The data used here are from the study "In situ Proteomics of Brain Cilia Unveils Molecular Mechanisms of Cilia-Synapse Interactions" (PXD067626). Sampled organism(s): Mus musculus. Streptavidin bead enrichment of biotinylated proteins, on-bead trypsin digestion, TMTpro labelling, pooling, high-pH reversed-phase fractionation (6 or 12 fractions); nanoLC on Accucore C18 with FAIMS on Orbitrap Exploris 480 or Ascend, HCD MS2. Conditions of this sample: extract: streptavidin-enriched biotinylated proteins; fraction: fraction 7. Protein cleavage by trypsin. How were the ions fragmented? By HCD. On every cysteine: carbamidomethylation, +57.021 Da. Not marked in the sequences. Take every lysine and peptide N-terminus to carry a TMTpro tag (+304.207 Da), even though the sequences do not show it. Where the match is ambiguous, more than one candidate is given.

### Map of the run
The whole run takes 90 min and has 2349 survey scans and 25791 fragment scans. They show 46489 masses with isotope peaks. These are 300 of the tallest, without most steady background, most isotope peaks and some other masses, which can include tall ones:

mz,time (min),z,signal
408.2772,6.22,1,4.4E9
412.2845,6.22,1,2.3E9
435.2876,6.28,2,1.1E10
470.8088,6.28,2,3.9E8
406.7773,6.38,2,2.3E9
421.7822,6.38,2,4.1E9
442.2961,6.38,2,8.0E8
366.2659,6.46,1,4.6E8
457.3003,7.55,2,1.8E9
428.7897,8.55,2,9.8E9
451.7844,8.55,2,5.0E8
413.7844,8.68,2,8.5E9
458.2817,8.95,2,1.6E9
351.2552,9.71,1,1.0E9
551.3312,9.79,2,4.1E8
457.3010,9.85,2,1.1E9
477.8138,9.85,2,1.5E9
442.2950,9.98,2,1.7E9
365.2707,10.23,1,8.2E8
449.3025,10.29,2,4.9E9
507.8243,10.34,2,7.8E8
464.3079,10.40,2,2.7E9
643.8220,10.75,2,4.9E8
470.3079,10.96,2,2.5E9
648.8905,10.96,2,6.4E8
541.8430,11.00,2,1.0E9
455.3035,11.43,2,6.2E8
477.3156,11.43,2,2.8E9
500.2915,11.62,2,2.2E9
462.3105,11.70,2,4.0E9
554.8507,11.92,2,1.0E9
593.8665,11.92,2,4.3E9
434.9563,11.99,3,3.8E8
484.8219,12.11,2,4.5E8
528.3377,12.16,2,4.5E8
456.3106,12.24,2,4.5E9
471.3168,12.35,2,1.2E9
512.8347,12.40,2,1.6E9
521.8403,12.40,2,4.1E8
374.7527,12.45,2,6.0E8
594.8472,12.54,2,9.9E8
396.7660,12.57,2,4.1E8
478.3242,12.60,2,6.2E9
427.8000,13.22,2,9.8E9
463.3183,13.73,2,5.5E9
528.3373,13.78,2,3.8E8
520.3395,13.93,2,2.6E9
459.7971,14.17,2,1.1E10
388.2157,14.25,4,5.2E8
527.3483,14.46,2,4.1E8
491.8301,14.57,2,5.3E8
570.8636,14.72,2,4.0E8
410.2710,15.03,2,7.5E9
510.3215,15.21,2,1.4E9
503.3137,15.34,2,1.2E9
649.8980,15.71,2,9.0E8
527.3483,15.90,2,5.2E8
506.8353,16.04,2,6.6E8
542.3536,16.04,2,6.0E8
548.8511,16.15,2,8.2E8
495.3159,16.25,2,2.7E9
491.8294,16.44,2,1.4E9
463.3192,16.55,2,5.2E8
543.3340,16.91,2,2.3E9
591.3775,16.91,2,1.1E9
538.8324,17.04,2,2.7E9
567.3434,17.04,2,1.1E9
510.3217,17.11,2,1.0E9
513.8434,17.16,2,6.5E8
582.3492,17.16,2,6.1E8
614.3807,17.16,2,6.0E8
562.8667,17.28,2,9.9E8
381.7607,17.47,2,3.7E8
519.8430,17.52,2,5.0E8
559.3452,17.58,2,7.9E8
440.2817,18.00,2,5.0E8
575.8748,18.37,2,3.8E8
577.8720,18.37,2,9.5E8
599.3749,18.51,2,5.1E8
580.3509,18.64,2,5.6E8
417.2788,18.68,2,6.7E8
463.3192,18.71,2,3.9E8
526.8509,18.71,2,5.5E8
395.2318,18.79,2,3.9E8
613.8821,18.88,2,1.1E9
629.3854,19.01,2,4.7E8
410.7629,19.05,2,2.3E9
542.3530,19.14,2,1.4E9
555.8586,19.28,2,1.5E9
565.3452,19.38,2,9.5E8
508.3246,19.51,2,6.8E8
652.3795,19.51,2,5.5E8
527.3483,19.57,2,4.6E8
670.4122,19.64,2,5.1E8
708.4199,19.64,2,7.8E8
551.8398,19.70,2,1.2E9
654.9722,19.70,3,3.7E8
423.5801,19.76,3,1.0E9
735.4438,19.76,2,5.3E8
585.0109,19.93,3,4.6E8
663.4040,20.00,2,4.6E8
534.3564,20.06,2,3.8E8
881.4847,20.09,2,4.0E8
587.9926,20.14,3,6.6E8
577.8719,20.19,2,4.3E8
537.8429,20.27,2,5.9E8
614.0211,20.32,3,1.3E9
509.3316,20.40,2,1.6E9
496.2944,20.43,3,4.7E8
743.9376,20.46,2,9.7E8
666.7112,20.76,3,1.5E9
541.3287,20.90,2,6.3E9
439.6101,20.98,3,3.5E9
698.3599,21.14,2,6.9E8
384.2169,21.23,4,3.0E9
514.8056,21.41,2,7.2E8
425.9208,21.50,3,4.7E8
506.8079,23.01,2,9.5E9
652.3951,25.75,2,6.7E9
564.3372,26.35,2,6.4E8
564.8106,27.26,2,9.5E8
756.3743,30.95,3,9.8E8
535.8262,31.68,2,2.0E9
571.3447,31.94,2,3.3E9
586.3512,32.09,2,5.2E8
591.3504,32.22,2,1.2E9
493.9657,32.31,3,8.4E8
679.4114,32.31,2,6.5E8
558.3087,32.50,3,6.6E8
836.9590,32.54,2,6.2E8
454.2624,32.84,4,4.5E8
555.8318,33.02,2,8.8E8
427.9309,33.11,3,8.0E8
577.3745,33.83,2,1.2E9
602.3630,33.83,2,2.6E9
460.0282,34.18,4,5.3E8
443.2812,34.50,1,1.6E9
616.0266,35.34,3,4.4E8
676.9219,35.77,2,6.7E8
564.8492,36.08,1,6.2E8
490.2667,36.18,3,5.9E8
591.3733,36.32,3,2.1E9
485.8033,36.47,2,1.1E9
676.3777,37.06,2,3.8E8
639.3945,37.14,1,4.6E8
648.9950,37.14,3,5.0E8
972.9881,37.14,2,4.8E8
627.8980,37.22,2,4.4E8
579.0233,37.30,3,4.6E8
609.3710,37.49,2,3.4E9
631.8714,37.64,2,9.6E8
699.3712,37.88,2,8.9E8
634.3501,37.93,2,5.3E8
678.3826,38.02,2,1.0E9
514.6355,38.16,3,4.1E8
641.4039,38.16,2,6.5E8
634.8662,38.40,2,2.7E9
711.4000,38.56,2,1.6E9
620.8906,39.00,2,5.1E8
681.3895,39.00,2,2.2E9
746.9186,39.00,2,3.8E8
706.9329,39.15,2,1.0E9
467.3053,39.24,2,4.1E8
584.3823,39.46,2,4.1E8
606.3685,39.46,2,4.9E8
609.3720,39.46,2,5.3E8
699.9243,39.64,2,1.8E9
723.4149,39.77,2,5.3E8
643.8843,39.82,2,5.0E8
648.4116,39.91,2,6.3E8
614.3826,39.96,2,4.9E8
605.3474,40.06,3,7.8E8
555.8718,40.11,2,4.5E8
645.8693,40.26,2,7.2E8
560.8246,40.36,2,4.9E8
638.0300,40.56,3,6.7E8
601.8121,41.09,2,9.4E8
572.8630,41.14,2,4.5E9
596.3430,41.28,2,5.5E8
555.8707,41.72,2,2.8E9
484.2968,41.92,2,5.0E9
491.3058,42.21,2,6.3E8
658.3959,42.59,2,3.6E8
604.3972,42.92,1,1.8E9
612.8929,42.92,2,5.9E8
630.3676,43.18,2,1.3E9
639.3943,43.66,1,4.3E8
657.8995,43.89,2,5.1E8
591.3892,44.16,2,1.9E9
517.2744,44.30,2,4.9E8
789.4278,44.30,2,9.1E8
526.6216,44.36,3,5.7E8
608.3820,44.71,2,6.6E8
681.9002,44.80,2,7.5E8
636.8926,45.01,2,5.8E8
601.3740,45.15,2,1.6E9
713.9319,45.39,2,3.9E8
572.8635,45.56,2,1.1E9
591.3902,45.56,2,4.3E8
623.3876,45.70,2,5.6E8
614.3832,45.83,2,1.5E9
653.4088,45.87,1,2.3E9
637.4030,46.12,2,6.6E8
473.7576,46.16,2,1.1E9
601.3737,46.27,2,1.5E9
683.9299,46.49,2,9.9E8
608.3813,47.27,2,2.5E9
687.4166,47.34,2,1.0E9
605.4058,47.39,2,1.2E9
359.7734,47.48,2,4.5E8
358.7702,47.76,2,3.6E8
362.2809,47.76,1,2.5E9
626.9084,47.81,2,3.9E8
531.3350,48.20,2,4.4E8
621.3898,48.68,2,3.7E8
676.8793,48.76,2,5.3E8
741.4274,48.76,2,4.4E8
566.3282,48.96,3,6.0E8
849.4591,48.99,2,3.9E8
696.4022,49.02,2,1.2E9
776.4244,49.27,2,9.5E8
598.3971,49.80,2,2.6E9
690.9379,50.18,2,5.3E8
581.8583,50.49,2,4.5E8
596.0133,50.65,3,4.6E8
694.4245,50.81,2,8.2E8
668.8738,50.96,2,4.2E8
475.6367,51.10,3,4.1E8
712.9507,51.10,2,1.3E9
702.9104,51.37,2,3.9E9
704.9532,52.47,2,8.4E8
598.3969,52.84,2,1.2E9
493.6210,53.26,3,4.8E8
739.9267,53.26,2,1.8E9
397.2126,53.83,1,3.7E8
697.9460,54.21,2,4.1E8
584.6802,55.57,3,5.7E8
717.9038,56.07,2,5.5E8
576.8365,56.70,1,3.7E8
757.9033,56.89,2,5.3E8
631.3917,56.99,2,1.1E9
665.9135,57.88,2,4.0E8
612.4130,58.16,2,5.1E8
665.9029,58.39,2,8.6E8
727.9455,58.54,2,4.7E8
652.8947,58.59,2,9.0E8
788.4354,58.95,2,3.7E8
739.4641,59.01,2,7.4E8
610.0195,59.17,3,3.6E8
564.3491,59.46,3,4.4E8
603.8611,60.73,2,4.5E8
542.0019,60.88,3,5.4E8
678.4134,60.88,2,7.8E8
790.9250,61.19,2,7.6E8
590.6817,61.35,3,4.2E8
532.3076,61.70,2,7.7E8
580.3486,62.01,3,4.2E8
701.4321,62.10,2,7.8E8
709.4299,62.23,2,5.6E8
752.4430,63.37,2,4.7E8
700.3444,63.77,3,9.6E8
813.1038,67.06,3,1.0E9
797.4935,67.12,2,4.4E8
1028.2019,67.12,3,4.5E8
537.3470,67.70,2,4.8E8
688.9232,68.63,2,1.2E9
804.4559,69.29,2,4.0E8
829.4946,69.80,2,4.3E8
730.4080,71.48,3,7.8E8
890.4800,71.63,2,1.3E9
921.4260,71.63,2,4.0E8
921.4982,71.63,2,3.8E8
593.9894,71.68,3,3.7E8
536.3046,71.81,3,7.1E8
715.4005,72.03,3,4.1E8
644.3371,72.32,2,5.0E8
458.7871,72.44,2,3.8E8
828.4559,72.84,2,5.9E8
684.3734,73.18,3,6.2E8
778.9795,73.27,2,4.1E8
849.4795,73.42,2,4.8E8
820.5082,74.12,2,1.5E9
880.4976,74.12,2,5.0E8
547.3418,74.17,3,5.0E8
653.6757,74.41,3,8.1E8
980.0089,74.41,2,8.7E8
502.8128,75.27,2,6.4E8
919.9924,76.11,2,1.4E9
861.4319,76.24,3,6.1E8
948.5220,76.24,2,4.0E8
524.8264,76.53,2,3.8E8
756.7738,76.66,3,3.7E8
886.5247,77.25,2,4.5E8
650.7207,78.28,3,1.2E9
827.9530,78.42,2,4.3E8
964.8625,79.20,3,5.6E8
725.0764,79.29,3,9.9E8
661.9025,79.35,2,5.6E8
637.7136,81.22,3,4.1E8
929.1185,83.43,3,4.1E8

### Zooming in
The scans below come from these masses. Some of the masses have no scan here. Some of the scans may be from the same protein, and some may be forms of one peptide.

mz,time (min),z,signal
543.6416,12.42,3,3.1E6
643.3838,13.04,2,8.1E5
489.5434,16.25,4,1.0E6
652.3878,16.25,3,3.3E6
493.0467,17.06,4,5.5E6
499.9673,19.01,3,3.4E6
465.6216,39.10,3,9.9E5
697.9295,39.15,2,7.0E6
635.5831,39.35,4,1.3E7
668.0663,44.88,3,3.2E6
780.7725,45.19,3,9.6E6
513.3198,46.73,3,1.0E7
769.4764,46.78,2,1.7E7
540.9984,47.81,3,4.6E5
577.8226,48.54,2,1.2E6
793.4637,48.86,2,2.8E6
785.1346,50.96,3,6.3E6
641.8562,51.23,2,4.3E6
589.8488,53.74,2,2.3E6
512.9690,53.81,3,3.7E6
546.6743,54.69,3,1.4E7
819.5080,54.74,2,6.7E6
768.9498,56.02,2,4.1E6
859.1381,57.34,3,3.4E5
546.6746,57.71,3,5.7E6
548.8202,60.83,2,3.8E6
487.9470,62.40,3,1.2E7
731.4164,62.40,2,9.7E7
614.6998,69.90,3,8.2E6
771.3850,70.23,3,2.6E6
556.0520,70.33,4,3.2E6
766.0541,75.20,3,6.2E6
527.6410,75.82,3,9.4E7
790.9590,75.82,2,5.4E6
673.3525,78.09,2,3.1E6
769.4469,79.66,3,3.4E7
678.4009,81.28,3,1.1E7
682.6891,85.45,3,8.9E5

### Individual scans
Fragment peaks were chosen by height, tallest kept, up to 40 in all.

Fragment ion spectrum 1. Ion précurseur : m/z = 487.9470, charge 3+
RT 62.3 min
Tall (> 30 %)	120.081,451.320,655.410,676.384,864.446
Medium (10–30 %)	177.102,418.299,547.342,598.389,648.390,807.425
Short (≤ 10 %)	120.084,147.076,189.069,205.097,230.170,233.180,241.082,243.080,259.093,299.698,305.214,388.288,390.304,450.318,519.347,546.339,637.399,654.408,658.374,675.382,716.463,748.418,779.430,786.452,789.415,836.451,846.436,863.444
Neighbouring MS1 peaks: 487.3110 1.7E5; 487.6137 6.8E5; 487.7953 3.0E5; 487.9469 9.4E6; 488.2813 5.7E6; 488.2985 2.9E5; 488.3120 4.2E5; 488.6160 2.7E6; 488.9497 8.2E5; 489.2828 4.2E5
Ranked matches:
* LEEMGFK, probability 95%
Protein: Septin-6 (Septin6, Q9R1T4) (or a close relative)
What each peak is: 120.081 is imm F; 177.102 is GF-CO internal; 189.069 is MG internal; 205.097 is GF internal; 241.082 is EE-H2O internal; 259.093 is EE internal; 299.698 is y2++; 305.214 is tag ion; 390.304 is a1; 418.299 is b1; 451.320 is y1; 519.347 is a2; 547.342 is b2; 598.389 is y2; 637.399 is y3-H2O; 648.390 is a3; 655.410 is y3; 658.374 is b3-H2O; 676.384 is b3; 779.430 is a4; 786.452 is y4; 789.415 is b4-H2O; 807.425 is b4; 836.451 is a5; 846.436 is b5-H2O; 864.446 is b5

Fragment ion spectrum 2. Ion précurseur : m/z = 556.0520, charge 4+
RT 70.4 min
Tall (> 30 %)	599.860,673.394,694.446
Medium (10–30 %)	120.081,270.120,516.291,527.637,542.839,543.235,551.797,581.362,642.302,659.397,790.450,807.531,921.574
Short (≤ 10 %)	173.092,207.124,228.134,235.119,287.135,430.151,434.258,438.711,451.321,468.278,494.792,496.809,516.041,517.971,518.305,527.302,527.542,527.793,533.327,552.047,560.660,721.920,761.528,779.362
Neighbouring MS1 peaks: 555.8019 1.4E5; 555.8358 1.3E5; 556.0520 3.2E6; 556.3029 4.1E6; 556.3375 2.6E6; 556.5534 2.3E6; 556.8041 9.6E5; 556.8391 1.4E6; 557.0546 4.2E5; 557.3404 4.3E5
Ranked matches:
* EVLADRPLFPHVLCHN, probability 99%
Protein: Heterogeneous nuclear ribonucleoprotein U (Hnrnpu, Q8VEK3)
What each peak is: 120.081 is imm F; 207.124 is PH-CO internal; 235.119 is PH internal; 270.120 is y2; 430.151 is y3; 434.258 is b1; 438.711 is y7++; 494.792 is b6++; 527.302 is b11+++; 527.637 is b11+++ isotope; 533.327 is b2; 543.235 is y4; 551.797 is prec-NH3++++; 552.047 is prec-NH3++++ isotope; 599.860 is b8++; 642.302 is y5; 673.394 is b9++; 721.920 is b10++; 779.362 is y6; 790.450 is b11++

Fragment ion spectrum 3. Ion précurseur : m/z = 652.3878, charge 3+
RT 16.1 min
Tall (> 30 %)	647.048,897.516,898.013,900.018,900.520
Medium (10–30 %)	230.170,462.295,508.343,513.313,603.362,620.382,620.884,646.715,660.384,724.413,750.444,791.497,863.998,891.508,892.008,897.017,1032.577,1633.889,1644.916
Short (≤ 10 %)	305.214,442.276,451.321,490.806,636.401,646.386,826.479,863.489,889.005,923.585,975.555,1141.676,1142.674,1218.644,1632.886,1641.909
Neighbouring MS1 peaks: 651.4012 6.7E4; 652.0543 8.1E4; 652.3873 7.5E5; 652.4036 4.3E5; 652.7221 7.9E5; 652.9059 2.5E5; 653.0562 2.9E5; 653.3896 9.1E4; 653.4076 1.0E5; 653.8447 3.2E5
Ranked matches:
* KGEGPQNQGK, probability 99%
Protein: Ribosome-binding protein 1 (Rrbp1, Q99PL5)
What each peak is: 305.214 is tag ion; 451.321 is y1; 462.295 is b3++; 490.806 is b4++; 508.343 is y2; 603.362 is b6++; 636.401 is y3; 646.386 is prec-H2O+++; 646.715 is prec-NH3+++; 647.048 is prec-NH3+++ isotope; 660.384 is b7++; 724.413 is b8++; 750.444 is y4; 923.585 is b3; 975.555 is y6; 1032.577 is y7; 1218.644 is y9

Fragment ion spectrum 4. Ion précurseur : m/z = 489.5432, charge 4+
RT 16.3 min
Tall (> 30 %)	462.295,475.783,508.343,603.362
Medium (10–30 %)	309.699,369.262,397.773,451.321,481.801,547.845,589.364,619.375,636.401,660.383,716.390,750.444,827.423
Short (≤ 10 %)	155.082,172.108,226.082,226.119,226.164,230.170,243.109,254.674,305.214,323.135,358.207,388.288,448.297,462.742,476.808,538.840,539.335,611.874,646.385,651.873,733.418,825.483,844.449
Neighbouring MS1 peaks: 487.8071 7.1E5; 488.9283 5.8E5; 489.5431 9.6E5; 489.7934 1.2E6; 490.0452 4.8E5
Same neutral mass as scan 3, at another charge and at about the same time. The peaks in common include that scan's b3++, b6++, b7++, y1, y2, y3 and y4.
Ranked matches:
* KGEGPQNQGK, probability 99%
Protein: Ribosome-binding protein 1 (Rrbp1, Q99PL5)
What each peak is: 155.082 is GP internal; 226.119 is PQ internal; 226.164 is y1++; 243.109 is QN internal; 254.674 is y2++; 305.214 is tag ion; 369.262 is b1++; 397.773 is b2++; 451.321 is y1; 462.295 is b3++; 481.801 is b4-H2O++; 508.343 is y2; 539.335 is b5++; 603.362 is b6++; 619.375 is y3-NH3; 636.401 is y3; 651.873 is b7-NH3++; 660.383 is b7++; 733.418 is y4-NH3; 750.444 is y4

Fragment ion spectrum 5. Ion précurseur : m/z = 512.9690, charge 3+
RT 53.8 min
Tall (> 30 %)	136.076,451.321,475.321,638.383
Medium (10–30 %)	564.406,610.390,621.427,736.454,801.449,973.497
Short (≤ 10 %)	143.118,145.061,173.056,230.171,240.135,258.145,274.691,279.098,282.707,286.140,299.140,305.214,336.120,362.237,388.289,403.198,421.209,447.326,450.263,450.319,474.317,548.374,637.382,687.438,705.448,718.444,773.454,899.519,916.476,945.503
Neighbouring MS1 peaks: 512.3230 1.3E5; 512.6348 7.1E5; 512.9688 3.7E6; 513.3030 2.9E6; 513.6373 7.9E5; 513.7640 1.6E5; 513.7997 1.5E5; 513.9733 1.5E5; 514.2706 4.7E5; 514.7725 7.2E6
Ranked matches:
* GLYYDGLK, probability 99%
Protein: Neurexin-3 (Nrxn3, Q6P9K9)
What each peak is: 136.076 is imm Y; 145.061 is DG-CO internal; 173.056 is DG internal; 279.098 is YD internal; 282.707 is y2++; 286.140 is DGL internal; 305.214 is tag ion; 336.120 is YDG internal; 362.237 is b1; 447.326 is a2; 450.263 is y5++; 451.321 is y1; 475.321 is b2; 564.406 is y2; 610.390 is a3; 621.427 is y3; 638.383 is b3; 718.444 is y4-H2O; 736.454 is y4; 773.454 is a4; 801.449 is b4; 899.519 is y5; 916.476 is b5; 945.503 is a6; 973.497 is b6

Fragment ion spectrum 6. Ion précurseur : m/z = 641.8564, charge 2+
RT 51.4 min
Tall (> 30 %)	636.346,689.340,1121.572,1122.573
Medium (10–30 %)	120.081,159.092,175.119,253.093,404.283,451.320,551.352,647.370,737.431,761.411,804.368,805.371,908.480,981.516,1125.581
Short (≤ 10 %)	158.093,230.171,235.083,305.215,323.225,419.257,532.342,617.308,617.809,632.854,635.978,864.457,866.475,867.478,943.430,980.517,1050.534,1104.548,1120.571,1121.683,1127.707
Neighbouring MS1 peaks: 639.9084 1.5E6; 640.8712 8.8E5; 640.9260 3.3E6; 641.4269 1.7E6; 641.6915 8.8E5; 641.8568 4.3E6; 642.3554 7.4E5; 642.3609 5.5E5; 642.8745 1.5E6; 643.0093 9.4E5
Ranked matches:
* NIDNFLSR, probability 99%
Protein: Rho-associated protein kinase 1 (Rock1, P70335)
What each peak is: 120.081 is imm F; 158.093 is y1-NH3; 175.119 is y1; 305.215 is tag ion; 419.257 is b1; 532.342 is b2; 632.854 is prec-H2O++; 636.346 is y5; 647.370 is b3; 761.411 is b4; 864.457 is y7; 908.480 is b5
Likely interfering peptide: VFWENHDPTQGMR/3 at m/z 640.98, with 551.352 is b2; 689.340 is y6; 737.431 is b3; 804.368 is y7; 866.475 is b4; 980.517 is b5

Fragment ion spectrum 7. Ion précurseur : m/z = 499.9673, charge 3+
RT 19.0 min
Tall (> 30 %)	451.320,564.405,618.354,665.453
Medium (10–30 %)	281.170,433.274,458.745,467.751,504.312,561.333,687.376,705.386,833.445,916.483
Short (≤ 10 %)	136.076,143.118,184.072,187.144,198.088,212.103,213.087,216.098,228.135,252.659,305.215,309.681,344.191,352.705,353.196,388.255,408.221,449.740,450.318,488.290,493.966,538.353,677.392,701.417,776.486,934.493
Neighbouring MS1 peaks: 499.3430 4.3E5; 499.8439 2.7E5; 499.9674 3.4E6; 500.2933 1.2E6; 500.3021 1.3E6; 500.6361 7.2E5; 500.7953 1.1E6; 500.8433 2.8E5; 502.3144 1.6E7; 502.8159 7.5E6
Ranked matches:
* QAGGSQTLK, probability 99%
Protein: Septin-6 (Septin6, Q9R1T4)
What each peak is: 198.088 is SQ-H2O internal; 216.098 is SQ internal; 305.215 is tag ion; 388.255 is y4-H2O++; 433.274 is b1; 451.320 is y1; 493.966 is prec-H2O+++; 504.312 is b2; 561.333 is b3; 564.405 is y2; 618.354 is b4; 665.453 is y3; 677.392 is a5; 687.376 is b5-H2O; 705.386 is b5; 776.486 is y4-NH3; 833.445 is b6; 916.483 is b7-H2O; 934.493 is b7

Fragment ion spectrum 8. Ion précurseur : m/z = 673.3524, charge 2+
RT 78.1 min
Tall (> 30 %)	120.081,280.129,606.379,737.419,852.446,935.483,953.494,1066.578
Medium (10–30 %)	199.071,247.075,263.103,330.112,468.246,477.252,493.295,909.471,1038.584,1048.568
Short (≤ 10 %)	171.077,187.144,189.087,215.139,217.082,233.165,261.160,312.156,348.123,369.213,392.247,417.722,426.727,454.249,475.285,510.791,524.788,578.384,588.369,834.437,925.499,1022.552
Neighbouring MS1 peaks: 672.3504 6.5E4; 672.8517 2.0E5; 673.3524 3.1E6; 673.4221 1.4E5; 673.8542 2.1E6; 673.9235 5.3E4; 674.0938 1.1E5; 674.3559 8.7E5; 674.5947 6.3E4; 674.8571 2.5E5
Ranked matches:
* STLMDTLFN, probability 99%
Protein: Septin-6 (Septin6, Q9R1T4) (or a close relative)
What each peak is: 120.081 is imm F; 187.144 is TL-CO internal; 189.087 is DT-CO internal; 199.071 is DT-H2O internal; 215.139 is TL internal; 217.082 is DT internal; 233.165 is LF-CO internal; 247.075 is MD internal; 261.160 is LF internal; 263.103 is y2-NH3; 280.129 is y2; 330.112 is MDT-H2O internal; 348.123 is MDT internal; 392.247 is b1; 475.285 is b2-H2O; 493.295 is b2; 578.384 is a3; 588.369 is b3-H2O; 606.379 is b3; 737.419 is b4; 834.437 is b5-H2O; 852.446 is b5; 925.499 is a6; 935.483 is b6-H2O; 953.494 is b6; 1038.584 is a7; 1048.568 is b7-H2O; 1066.578 is b7

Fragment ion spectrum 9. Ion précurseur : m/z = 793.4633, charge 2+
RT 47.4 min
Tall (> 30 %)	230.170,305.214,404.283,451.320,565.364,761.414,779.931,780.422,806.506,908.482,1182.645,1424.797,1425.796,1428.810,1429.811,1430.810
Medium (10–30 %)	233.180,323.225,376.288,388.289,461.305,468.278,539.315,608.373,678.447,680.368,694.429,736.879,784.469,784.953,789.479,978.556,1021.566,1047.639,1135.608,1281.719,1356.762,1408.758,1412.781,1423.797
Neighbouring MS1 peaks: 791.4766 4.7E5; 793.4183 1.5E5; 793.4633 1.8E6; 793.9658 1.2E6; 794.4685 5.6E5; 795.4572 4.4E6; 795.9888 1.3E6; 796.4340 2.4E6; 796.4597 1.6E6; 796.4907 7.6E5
Ranked matches:
* VGFGDQINK, probability 99%
Protein: Septin-6 (Septin6, Q9R1T4) (or a close relative)
What each peak is: 305.214 is tag ion; 376.288 is a1; 404.283 is b1; 451.320 is y1; 461.305 is b2; 565.364 is y2; 608.373 is b3; 678.447 is y3; 780.422 is b5; 784.953 is prec-NH3++; 789.479 is y4-NH3; 806.506 is y4; 908.482 is b6; 978.556 is y6; 1021.566 is b7; 1135.608 is b8; 1182.645 is y8

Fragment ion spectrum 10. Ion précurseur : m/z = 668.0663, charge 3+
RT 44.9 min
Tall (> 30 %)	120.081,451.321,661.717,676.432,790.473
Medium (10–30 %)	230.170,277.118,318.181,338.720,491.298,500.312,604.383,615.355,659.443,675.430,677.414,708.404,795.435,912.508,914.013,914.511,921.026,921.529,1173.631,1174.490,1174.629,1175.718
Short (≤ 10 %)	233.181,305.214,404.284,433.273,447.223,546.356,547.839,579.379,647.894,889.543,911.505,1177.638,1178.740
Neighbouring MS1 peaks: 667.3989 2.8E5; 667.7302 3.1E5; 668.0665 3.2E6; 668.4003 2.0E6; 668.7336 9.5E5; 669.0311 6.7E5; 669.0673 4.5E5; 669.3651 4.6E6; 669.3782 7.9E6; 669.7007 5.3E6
Ranked matches:
* KEDLISPCK, probability 99%
Protein: Rho-associated protein kinase 1 (Rock1, P70335)
What each peak is: 305.214 is tag ion; 451.321 is y1; 491.298 is b3++; 547.839 is b4++; 604.383 is b5++; 647.894 is b6++; 708.404 is y3; 795.435 is y4

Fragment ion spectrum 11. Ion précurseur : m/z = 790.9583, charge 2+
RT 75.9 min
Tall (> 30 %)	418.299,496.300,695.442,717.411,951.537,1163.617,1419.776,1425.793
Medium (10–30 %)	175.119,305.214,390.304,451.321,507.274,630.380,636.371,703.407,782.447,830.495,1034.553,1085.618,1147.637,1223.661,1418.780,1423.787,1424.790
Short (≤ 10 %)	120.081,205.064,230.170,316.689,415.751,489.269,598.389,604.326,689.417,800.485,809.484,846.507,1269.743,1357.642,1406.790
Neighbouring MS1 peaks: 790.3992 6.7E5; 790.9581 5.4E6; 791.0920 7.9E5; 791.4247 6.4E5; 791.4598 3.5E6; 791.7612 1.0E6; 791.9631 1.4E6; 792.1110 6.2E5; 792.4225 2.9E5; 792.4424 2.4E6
Ranked matches:
* LPDLINDALHR, probability 99%
Protein: Neurexin-3 (Nrxn3, Q6P9K9)
What each peak is: 175.119 is y1; 305.214 is tag ion; 390.304 is a1; 418.299 is b1; 496.300 is y4; 630.380 is b3; 782.447 is prec-NH3++; 951.537 is y8; 1085.618 is b7; 1163.617 is y10; 1269.743 is b9; 1406.790 is b10

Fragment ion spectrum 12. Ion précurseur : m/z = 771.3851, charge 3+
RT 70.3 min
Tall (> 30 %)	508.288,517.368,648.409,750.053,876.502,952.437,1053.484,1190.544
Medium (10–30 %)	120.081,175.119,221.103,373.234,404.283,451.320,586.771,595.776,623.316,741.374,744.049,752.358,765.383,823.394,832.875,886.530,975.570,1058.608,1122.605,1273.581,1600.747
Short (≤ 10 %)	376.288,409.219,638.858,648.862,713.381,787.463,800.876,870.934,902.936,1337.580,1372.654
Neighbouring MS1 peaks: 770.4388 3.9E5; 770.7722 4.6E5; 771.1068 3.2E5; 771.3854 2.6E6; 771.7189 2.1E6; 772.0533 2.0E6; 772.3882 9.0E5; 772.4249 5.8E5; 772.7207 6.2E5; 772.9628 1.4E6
Ranked matches:
* VIMPMVM[Oxidation]HTEAEDVSFR, probability 99%
Protein: Neurexin-3 (Nrxn3, Q6P9K9)
What each peak is: 120.081 is imm F; 175.119 is y1; 376.288 is a1; 404.283 is b1; 409.219 is y3; 508.288 is y4; 517.368 is b2; 586.771 is y10-H2O++; 595.776 is y10++; 623.316 is y5; 648.409 is b3; 750.053 is prec-CH4SO+++; 752.358 is y6; 765.383 is prec-H2O+++; 800.876 is y14-CH4SO++; 823.394 is y7; 832.875 is y14++; 876.502 is b5; 902.936 is b13++; 952.437 is y8; 975.570 is b6; 1053.484 is y9; 1058.608 is b7-CH4SO; 1122.605 is b7; 1190.544 is y10; 1273.581 is y11-CH4SO; 1337.580 is y11; 1372.654 is y12-CH4SO; 1600.747 is y14-CH4SO

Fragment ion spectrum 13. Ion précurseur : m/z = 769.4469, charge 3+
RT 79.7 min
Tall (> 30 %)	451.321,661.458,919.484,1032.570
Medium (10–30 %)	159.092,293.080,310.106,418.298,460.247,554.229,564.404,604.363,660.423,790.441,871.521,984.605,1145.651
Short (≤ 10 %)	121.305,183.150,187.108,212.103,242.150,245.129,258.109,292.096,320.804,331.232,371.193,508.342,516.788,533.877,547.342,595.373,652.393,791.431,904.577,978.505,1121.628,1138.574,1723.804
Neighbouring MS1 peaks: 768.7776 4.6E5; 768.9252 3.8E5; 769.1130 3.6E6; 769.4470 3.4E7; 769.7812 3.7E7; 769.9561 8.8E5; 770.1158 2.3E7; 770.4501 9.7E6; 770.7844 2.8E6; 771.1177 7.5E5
Ranked matches:
* IGEWELIQESGVPLK, probability 99%
Protein: Ubiquitin carboxyl-terminal hydrolase 5 (Usp5, P56399)
What each peak is: 159.092 is imm W; 242.150 is IQ internal; 258.109 is QE internal; 331.232 is y3++; 371.193 is IQE internal; 418.298 is b1; 451.321 is y1; 564.404 is y2; 604.363 is b3; 661.458 is y3; 790.441 is b4; 904.577 is y6; 919.484 is b5; 1032.570 is b6; 1145.651 is b7

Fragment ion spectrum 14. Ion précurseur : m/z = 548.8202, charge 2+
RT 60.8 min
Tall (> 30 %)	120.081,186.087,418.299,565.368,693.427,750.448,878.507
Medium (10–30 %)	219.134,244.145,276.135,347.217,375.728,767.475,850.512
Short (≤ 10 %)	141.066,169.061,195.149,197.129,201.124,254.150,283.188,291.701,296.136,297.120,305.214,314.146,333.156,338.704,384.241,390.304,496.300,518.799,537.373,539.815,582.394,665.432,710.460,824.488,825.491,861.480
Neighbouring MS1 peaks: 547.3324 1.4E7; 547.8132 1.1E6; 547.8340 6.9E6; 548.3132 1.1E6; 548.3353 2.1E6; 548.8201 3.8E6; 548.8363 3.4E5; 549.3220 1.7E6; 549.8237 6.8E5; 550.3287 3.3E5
Ranked matches:
* LFQGQLS, probability 98%
Protein: Neurexin-3 (Nrxn3, Q6P9K9)
What each peak is: 120.081 is imm F; 186.087 is QG internal; 201.124 is y2-H2O; 219.134 is y2; 276.135 is FQ internal; 305.214 is tag ion; 314.146 is QGQ internal; 333.156 is FQG internal; 390.304 is a1; 418.299 is b1; 537.373 is a2; 539.815 is prec-H2O++; 565.368 is b2; 665.432 is a3; 693.427 is b3; 750.448 is b4; 850.512 is a5; 861.480 is b5-NH3; 878.507 is b5

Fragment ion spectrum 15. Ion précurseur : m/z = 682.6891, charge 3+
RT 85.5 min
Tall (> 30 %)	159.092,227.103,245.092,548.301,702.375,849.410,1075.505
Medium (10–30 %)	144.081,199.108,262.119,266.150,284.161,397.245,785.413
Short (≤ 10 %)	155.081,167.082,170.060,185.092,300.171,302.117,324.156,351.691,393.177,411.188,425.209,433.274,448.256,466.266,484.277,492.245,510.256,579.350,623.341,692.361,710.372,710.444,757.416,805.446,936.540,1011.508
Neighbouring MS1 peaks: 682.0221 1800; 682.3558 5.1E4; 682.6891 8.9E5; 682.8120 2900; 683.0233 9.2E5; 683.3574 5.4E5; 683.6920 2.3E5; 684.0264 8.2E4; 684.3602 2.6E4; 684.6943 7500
Ranked matches:
* GADPGM[Oxidation]PEPSVLSLLWG, probability 90%
Protein: Mitochondrial import receptor subunit TOM7 homolog (Tomm7, Q9D173)
What each peak is: 155.081 is PG internal; 159.092 is imm W; 167.082 is PS-H2O internal; 185.092 is PS internal; 199.108 is PE-CO internal; 227.103 is PE internal; 262.119 is y2; 266.150 is PSV-H2O internal; 284.161 is PSV internal; 300.171 is LW internal; 302.117 is PGM[Oxidation] internal; 324.156 is PEP internal; 397.245 is PSVL internal; 411.188 is PEPS internal; 433.274 is b2; 484.277 is PSVLS internal; 510.256 is PEPSV internal; 548.301 is b3; 623.341 is PEPSVL internal; 702.375 is b5; 785.413 is b6-CH4SO; 849.410 is b6; 1011.508 is b8-CH4SO; 1075.505 is b8

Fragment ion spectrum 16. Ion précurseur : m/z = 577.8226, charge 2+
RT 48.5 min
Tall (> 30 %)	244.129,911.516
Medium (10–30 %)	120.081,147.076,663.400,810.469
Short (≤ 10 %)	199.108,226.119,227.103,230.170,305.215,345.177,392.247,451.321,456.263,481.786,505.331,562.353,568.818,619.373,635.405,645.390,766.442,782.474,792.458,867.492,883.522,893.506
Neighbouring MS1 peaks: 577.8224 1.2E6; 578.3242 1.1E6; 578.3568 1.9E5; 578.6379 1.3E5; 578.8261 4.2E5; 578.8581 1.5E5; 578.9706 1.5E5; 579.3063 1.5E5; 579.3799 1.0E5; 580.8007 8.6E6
Ranked matches:
* SLGTFTPQ, probability 99%
Protein: Voltage-gated potassium channel subunit beta-1 (Kcnab1, P63143)
What each peak is: 120.081 is imm F; 147.076 is y1; 199.108 is TP internal; 226.119 is y2-H2O; 227.103 is y2-NH3; 244.129 is y2; 305.215 is tag ion; 345.177 is y3; 392.247 is b1; 505.331 is b2; 562.353 is b3; 568.818 is prec-H2O++; 635.405 is a4; 645.390 is b4-H2O; 663.400 is b4; 782.474 is a5; 792.458 is b5-H2O; 810.469 is b5; 883.522 is a6; 893.506 is b6-H2O; 911.516 is b6

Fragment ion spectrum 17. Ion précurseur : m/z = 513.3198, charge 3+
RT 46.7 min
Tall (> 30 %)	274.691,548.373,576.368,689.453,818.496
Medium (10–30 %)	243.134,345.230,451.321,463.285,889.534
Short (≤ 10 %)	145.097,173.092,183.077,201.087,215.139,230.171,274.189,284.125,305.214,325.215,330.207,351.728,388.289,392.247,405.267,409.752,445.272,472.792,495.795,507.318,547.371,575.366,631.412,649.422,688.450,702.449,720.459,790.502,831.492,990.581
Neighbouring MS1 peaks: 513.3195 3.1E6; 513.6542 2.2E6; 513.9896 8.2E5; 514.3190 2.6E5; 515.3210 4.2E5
Ranked matches:
* SAILEATPK, probability 99%
Protein: Ribosome-binding protein 1 (Rrbp1, Q99PL5)
What each peak is: 145.097 is AT-CO internal; 173.092 is AT internal; 183.077 is EA-H2O internal; 201.087 is EA internal; 215.139 is LE-CO internal; 243.134 is LE internal; 274.691 is y2++; 305.214 is tag ion; 325.215 is y3++; 351.728 is y4-H2O++; 392.247 is b1; 445.272 is b2-H2O; 451.321 is y1; 463.285 is b2; 472.792 is y6-H2O++; 507.318 is prec-H2O+++; 548.373 is y2; 576.368 is b3; 631.412 is y3-H2O; 649.422 is y3; 689.453 is b4; 702.449 is y4-H2O; 720.459 is y4; 790.502 is a5; 818.496 is b5; 831.492 is y5-H2O; 889.534 is b6; 990.581 is b7

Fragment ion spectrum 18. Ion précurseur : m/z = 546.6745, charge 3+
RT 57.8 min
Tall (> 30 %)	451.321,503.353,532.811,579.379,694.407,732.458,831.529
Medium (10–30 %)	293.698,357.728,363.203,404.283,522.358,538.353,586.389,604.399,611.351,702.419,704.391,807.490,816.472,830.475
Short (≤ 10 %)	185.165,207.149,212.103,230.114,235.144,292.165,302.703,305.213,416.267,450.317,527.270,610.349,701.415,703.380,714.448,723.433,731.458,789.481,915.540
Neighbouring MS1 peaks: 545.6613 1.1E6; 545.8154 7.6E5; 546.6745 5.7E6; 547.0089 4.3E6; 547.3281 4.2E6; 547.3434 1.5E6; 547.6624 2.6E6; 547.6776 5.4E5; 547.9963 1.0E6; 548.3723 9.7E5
Ranked matches:
* VVTQVIN[Deamidated]GAK, probability 99%
Protein: Neurexin-3 (Nrxn3, Q6P9K9)
What each peak is: 212.103 is TQ-H2O internal; 230.114 is TQ internal; 305.213 is tag ion; 404.283 is b1; 451.321 is y1; 503.353 is b2; 522.358 is y2; 579.379 is y3; 586.389 is b3-H2O; 604.399 is b3; 694.407 is y4; 714.448 is b4-H2O; 732.458 is b4; 807.490 is y5; 831.529 is b5

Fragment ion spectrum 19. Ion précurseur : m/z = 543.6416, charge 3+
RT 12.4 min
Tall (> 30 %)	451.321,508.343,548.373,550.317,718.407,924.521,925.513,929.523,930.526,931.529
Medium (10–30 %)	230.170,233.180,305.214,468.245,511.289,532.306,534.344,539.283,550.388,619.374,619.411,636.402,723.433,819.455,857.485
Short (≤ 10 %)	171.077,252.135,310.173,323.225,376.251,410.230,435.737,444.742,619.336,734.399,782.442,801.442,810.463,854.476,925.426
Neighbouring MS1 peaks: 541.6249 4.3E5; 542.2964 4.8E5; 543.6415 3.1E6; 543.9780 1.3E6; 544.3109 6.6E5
Ranked matches:
* ASSPATSSQGK, probability 99%
Protein: Ribosome-binding protein 1 (Rrbp1, Q99PL5)
What each peak is: 305.214 is tag ion; 376.251 is b1; 451.321 is y1; 508.343 is y2; 532.306 is b3-H2O; 550.317 is b3; 619.374 is y3-NH3; 636.402 is y3; 718.407 is b5; 723.433 is y4; 801.442 is b6-H2O; 810.463 is y5; 819.455 is b6

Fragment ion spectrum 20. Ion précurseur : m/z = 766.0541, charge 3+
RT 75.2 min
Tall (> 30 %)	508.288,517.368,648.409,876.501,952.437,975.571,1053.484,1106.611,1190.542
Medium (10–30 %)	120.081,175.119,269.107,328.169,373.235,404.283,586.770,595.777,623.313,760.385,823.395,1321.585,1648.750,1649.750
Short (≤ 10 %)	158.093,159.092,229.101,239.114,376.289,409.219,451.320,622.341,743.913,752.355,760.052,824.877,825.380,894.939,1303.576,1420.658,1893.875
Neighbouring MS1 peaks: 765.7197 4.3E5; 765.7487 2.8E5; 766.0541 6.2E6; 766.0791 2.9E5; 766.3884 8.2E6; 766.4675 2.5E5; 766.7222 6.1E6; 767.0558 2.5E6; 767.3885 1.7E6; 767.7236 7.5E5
Relative to scan 12, the neutral mass is about 15.99 Da lighter. The peaks in common include scan 12's y4, y5, y6, y7, y8, y9, y10 and y10++. Shifted by that mass, divided by the ion's charge: scan 12's b7 to 1106.611, b13++ to 894.939, y11 to 1321.585, y14++ to 824.877.
Ranked matches:
* VIMPMVMHTEAEDVSFR, probability 99%
Protein: Neurexin-3 (Nrxn3, Q6P9K9)
What each peak is: 120.081 is imm F; 158.093 is y1-NH3; 175.119 is y1; 229.101 is MP internal; 239.114 is HT internal; 269.107 is MH internal; 328.169 is PMV internal; 376.289 is a1; 404.283 is b1; 409.219 is y3; 508.288 is y4; 517.368 is b2; 586.770 is y10-H2O++; 595.777 is y10++; 622.341 is b8++; 623.313 is y5; 648.409 is b3; 752.355 is y6; 760.052 is prec-H2O+++; 760.385 is prec-NH3+++; 823.395 is y7; 824.877 is y14++; 825.380 is y14++ isotope; 876.501 is b5; 894.939 is b13++; 952.437 is y8; 975.571 is b6; 1053.484 is y9; 1106.611 is b7; 1190.542 is y10; 1303.576 is y11-H2O; 1321.585 is y11; 1420.658 is y12; 1648.750 is y14; 1649.750 is y14 isotope

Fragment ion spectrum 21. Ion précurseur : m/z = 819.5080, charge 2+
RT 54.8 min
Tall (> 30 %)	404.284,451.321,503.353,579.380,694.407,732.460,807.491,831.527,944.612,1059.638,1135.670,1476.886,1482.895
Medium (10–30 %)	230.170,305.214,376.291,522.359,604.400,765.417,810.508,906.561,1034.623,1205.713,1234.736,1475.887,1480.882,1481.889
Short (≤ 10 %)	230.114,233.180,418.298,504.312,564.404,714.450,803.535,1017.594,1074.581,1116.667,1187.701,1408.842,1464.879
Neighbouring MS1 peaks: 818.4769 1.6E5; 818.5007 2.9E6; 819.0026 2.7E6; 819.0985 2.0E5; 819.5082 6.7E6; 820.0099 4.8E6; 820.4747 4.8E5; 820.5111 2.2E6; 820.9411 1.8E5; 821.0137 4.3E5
The same neutral mass as scan 18, at another charge, but 3 min earlier. Shared peaks include that scan's b3, b4, b5, y1, y2, y3, y4 and y5.
Ranked matches:
* VVTQVIN[Deamidated]GAK, probability 99%
Protein: Neurexin-3 (Nrxn3, Q6P9K9)
What each peak is: 230.114 is TQ internal; 305.214 is tag ion; 376.291 is a1; 404.284 is b1; 451.321 is y1; 503.353 is b2; 522.359 is y2; 579.380 is y3; 604.400 is b3; 694.407 is y4; 714.450 is b4-H2O; 732.460 is b4; 803.535 is a5; 807.491 is y5; 810.508 is prec-H2O++; 831.527 is b5; 906.561 is y6; 944.612 is b6; 1017.594 is y7-NH3; 1034.623 is y7; 1059.638 is b7; 1116.667 is b8; 1135.670 is y8; 1187.701 is b9; 1234.736 is y9

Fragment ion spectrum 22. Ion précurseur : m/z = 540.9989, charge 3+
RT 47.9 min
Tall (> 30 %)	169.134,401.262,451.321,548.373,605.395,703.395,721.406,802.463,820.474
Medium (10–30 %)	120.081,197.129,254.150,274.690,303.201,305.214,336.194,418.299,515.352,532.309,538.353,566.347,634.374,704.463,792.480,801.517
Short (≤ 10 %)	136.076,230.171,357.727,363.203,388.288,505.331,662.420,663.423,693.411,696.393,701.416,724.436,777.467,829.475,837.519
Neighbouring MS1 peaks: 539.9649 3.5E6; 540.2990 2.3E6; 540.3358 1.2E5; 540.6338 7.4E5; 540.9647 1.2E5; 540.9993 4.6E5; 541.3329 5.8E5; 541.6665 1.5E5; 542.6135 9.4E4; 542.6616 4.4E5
Ranked matches:
* ISESVPVGPK, probability 99%
Protein: Ubiquitin carboxyl-terminal hydrolase 5 (Usp5, P56399)
What each peak is: 169.134 is VP-CO internal; 197.129 is VP internal; 254.150 is PVG internal; 274.690 is y2++; 303.201 is y3++; 305.214 is tag ion; 401.262 is y5++; 418.299 is b1; 451.321 is y1; 505.331 is b2; 548.373 is y2; 605.395 is y3; 634.374 is b3; 693.411 is a4; 703.395 is b4-H2O; 704.463 is y4; 721.406 is b4; 792.480 is a5; 801.517 is y5; 802.463 is b5-H2O; 820.474 is b5

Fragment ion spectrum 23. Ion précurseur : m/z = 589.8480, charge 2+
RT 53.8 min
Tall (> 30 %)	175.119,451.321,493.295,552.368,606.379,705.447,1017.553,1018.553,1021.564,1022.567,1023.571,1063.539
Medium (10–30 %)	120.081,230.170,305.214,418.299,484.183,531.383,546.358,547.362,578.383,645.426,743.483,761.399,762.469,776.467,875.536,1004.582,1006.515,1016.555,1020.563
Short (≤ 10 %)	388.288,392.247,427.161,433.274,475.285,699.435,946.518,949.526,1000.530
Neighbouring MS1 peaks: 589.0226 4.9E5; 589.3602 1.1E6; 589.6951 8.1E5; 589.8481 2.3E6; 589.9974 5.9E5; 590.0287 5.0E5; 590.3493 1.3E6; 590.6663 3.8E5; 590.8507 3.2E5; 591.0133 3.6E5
Ranked matches:
* LINMVER, probability 99%
Protein: Ubiquitin carboxyl-terminal hydrolase 5 (Usp5, P56399)
What each peak is: 175.119 is y1; 305.214 is tag ion; 418.299 is b1; 531.383 is b2; 645.426 is b3; 761.399 is y6; 776.467 is b4; 875.536 is b5; 1004.582 is b6

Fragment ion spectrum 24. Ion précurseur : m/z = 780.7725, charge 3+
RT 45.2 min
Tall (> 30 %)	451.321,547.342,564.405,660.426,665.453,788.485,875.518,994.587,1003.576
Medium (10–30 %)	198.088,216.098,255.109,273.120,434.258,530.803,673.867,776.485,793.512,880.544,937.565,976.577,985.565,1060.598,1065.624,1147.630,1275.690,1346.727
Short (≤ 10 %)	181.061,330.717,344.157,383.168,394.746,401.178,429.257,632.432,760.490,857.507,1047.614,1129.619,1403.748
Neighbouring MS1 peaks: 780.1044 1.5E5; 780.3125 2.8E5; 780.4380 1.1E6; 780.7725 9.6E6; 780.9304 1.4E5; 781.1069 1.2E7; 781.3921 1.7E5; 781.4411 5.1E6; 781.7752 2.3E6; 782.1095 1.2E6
Compared with scan 7, this peptide measures about 842.42 Da heavier. Recurring here: that scan's y1, y2 and y3. Moved by the same mass: scan 7's b1 to 1275.690 (b9 here), b2 to 1346.727 (b10 here), b3 to 1403.748 (b11 here).
Ranked matches:
* ELLQSQGSQAGGSQTLK, probability 99%
Protein: Septin-6 (Septin6, Q9R1T4)
What each peak is: 198.088 is QS-H2O internal; 216.098 is QS internal; 255.109 is SQG-H2O internal; 273.120 is SQG internal; 344.157 is QSQ internal; 401.178 is QSQG internal; 434.258 is b1; 451.321 is y1; 547.342 is b2; 564.405 is y2; 632.432 is a3; 660.426 is b3; 665.453 is y3; 760.490 is a4; 776.485 is y4-NH3; 788.485 is b4; 793.512 is y4; 857.507 is b5-H2O; 875.518 is b5; 880.544 is y5; 937.565 is y6; 976.577 is y7-H2O; 985.565 is b6-H2O; 994.587 is y7; 1003.576 is b6; 1047.614 is y8-H2O; 1060.598 is b7; 1065.624 is y8; 1129.619 is b8-H2O; 1147.630 is b8; 1275.690 is b9; 1346.727 is b10; 1403.748 is b11

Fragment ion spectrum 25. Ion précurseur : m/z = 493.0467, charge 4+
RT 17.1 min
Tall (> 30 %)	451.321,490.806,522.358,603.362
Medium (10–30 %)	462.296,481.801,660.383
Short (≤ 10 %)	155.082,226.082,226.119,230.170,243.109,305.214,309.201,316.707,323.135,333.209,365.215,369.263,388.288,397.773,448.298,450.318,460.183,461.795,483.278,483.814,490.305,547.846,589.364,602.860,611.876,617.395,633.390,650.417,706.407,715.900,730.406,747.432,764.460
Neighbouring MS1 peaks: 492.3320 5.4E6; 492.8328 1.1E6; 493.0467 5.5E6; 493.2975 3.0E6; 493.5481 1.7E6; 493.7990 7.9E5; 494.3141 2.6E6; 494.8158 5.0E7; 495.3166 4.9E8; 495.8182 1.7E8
Ranked matches:
* KGEGPQNQAK, probability 99%
Protein: Ribosome-binding protein 1 (Rrbp1, Q99PL5)
What each peak is: 155.082 is GP internal; 226.119 is PQ internal; 243.109 is QN internal; 305.214 is tag ion; 369.263 is b1++; 397.773 is b2++; 451.321 is y1; 462.296 is b3++; 481.801 is b4-H2O++; 490.806 is b4++; 522.358 is y2; 603.362 is b6++; 633.390 is y3-NH3; 650.417 is y3; 660.383 is b7++; 715.900 is b8-NH3++; 747.432 is y4-NH3; 764.460 is y4

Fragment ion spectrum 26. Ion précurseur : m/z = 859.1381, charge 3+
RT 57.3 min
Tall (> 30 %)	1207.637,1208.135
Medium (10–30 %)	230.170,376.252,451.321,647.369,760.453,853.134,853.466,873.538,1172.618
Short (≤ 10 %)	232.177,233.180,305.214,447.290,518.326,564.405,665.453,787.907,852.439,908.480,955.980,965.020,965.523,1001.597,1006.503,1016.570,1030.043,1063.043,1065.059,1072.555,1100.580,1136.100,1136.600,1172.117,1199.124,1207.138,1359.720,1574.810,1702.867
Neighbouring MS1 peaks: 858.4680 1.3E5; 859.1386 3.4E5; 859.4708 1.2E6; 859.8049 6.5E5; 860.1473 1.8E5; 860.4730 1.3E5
Ranked matches: unknown

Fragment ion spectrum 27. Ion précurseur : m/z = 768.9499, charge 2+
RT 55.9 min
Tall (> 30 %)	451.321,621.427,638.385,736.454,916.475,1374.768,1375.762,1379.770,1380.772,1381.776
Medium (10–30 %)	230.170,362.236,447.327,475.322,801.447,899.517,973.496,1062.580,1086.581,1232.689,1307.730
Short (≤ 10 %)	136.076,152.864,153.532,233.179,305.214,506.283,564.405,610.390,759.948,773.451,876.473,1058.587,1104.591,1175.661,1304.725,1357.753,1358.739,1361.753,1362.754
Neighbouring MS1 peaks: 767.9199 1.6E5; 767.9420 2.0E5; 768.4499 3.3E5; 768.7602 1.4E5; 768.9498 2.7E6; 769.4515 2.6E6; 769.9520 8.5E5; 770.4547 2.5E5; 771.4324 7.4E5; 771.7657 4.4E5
Same neutral mass as scan 5, at another charge, but 2 min later. Shared peaks include scan 5's b4, b5, b6, y1, y2, y3, y4 and y5.
Ranked matches:
* GLYYDGLK, probability 99%
Protein: Neurexin-3 (Nrxn3, Q6P9K9)
What each peak is: 136.076 is imm Y; 305.214 is tag ion; 362.236 is b1; 447.327 is a2; 451.321 is y1; 475.322 is b2; 564.405 is y2; 610.390 is a3; 621.427 is y3; 638.385 is b3; 736.454 is y4; 759.948 is prec-H2O++; 773.451 is a4; 801.447 is b4; 899.517 is y5; 916.475 is b5; 973.496 is b6; 1058.587 is a7; 1062.580 is y6; 1086.581 is b7; 1175.661 is y7

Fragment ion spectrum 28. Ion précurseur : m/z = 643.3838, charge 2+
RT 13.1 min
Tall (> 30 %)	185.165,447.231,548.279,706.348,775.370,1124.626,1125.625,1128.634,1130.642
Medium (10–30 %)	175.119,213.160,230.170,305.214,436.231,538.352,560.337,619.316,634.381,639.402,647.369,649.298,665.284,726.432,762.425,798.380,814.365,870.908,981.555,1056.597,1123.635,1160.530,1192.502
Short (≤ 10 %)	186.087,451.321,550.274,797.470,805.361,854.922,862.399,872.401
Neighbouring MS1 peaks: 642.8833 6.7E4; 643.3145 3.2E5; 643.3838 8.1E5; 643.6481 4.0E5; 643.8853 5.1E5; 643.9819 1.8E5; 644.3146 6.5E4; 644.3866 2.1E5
Ranked matches:
* PSASTSK, probability 85%
Protein: Electrogenic aspartate/glutamate antiporter SLC25A13, mitochondrial (Slc25a13, Q9QXX4) (or a close relative)
What each peak is: 305.214 is tag ion; 451.321 is y1; 538.352 is y2; 560.337 is b3; 634.381 is prec-H2O++; 639.402 is y3; 647.369 is b4; 726.432 is y4; 797.470 is y5

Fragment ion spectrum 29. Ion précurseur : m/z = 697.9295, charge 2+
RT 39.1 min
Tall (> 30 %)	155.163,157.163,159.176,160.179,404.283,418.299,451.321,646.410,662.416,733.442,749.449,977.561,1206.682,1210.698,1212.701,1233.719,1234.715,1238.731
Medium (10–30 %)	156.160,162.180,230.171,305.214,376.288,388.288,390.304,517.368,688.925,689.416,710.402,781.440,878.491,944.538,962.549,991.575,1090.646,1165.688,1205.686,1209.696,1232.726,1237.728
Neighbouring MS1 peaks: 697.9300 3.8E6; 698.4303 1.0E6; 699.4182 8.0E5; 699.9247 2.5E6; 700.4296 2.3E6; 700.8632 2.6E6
Ranked matches:
* LPVASGDK, probability 85%
* LPVSGADK, probability 5%
More than one peptide fits the precursor and some of the fragments.
Protein: Cyclin-T1 (Ccnt1, Q9QWV9)
What each peak is for the first candidate: 305.214 is tag ion; 390.304 is a1; 418.299 is b1; 451.321 is y1; 688.925 is prec-H2O++; 689.416 is prec-NH3++; 710.402 is y4; 781.440 is y5; 944.538 is b7; 977.561 is y7

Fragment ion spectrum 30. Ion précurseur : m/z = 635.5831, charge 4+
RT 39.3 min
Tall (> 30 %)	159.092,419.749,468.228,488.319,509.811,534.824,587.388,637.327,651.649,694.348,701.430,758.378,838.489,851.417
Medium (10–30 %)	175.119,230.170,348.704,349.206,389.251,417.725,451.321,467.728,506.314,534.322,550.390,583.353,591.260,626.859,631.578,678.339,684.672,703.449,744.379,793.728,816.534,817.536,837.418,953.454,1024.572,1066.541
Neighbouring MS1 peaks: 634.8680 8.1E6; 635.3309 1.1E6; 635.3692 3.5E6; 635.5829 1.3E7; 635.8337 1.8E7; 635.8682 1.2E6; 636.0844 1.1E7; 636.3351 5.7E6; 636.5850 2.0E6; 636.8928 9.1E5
Ranked matches:
* GNSDRPLNDNQWHNVVITR, probability 99%
Protein: Neurexin-3 (Nrxn3, Q6P9K9)
What each peak is: 159.092 is imm W; 175.119 is y1; 389.251 is y3; 417.725 is b5++; 419.749 is y7++; 488.319 is y4; 587.388 is y5; 637.327 is b9++; 651.649 is b14+++; 678.339 is b4; 684.672 is b15+++; 694.348 is b10++; 701.430 is y6; 758.378 is b11++; 838.489 is y7; 851.417 is b12++; 1024.572 is y8

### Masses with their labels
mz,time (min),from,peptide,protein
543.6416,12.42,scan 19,ASSPATSSQGK,Rrbp1
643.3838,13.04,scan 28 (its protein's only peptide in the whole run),PSASTSK,Slc25a13 (or a close relative) (rests on one peptide)
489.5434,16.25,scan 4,KGEGPQNQGK,Rrbp1
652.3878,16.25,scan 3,KGEGPQNQGK,Rrbp1
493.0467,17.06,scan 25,KGEGPQNQAK,Rrbp1
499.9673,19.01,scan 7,QAGGSQTLK,Septin6
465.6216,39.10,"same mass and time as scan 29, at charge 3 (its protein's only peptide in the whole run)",LPVASGDK,Ccnt1 (rests on one peptide)
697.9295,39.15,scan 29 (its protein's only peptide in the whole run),LPVASGDK,Ccnt1 (rests on one peptide)
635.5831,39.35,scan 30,GNSDRPLNDNQWHNVVITR,Nrxn3
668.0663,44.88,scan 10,KEDLISPCK,Rock1
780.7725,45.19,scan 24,ELLQSQGSQAGGSQTLK,Septin6
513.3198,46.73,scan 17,SAILEATPK,Rrbp1
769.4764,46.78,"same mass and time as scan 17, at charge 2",SAILEATPK,Rrbp1
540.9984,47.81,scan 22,ISESVPVGPK,Usp5
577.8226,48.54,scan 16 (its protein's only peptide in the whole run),SLGTFTPQ,Kcnab1 (rests on one peptide)
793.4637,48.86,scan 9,VGFGDQINK,Septin6 (or a close relative)
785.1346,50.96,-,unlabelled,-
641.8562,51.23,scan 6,NIDNFLSR,Rock1
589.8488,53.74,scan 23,LINMVER,Usp5
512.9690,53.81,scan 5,GLYYDGLK,Nrxn3
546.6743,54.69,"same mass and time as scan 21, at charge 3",VVTQVIN[Deamidated]GAK,Nrxn3
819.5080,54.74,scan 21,VVTQVIN[Deamidated]GAK,Nrxn3
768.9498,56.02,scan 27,GLYYDGLK,Nrxn3
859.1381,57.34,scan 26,unlabelled,-
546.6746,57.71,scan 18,VVTQVIN[Deamidated]GAK,Nrxn3
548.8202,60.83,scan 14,LFQGQLS,Nrxn3
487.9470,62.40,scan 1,LEEMGFK,Septin6 (or a close relative)
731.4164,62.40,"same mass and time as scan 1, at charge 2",LEEMGFK,Septin6 (or a close relative)
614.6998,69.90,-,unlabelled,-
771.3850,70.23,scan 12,VIMPMVM[Oxidation]HTEAEDVSFR,Nrxn3
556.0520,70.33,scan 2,EVLADRPLFPHVLCHN,Hnrnpu
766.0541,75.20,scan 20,VIMPMVMHTEAEDVSFR,Nrxn3
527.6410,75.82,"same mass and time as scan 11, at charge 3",LPDLINDALHR,Nrxn3
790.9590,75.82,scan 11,LPDLINDALHR,Nrxn3
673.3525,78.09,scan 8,STLMDTLFN,Septin6 (or a close relative)
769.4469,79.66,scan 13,IGEWELIQESGVPLK,Usp5
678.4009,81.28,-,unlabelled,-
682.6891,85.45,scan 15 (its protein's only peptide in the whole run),GADPGM[Oxidation]PEPSVLSLLWG,Tomm7 (rests on one peptide)

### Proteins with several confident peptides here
- Scans 1, 7, 8, 9 and 24: 5 peptides of Septin-6 (Septin6, Q9R1T4). These scans cover residues 56-64, 103-111, 303-309 and 404-420 of its 434 residues. 3 of the peptides could also come from a close relative.
- Scans 3, 4, 17, 19 and 25: 4 peptides of Ribosome-binding protein 1 (Rrbp1, Q99PL5). These scans cover residues 167-175, 189-199, 411-420 and 662-671 of its 1605 residues.
- Scans 5, 11, 12, 14, 18, 20, 21, 27 and 30: 6 peptides of Neurexin-3 (Nrxn3, Q6P9K9). These scans cover residues 696-712, 943-961, 975-984, 1028-1038 and 1258-1272 of its 1571 residues.
- Scans 6 and 10: 2 peptides of Rho-associated protein kinase 1 (Rock1, P70335). These scans cover residues 51-58 and 1276-1284 of its 1354 residues.
- Scans 13, 22 and 23: 3 peptides of Ubiquitin carboxyl-terminal hydrolase 5 (Usp5, P56399). These scans cover residues 304-318, 443-449 and 784-793 of its 858 residues.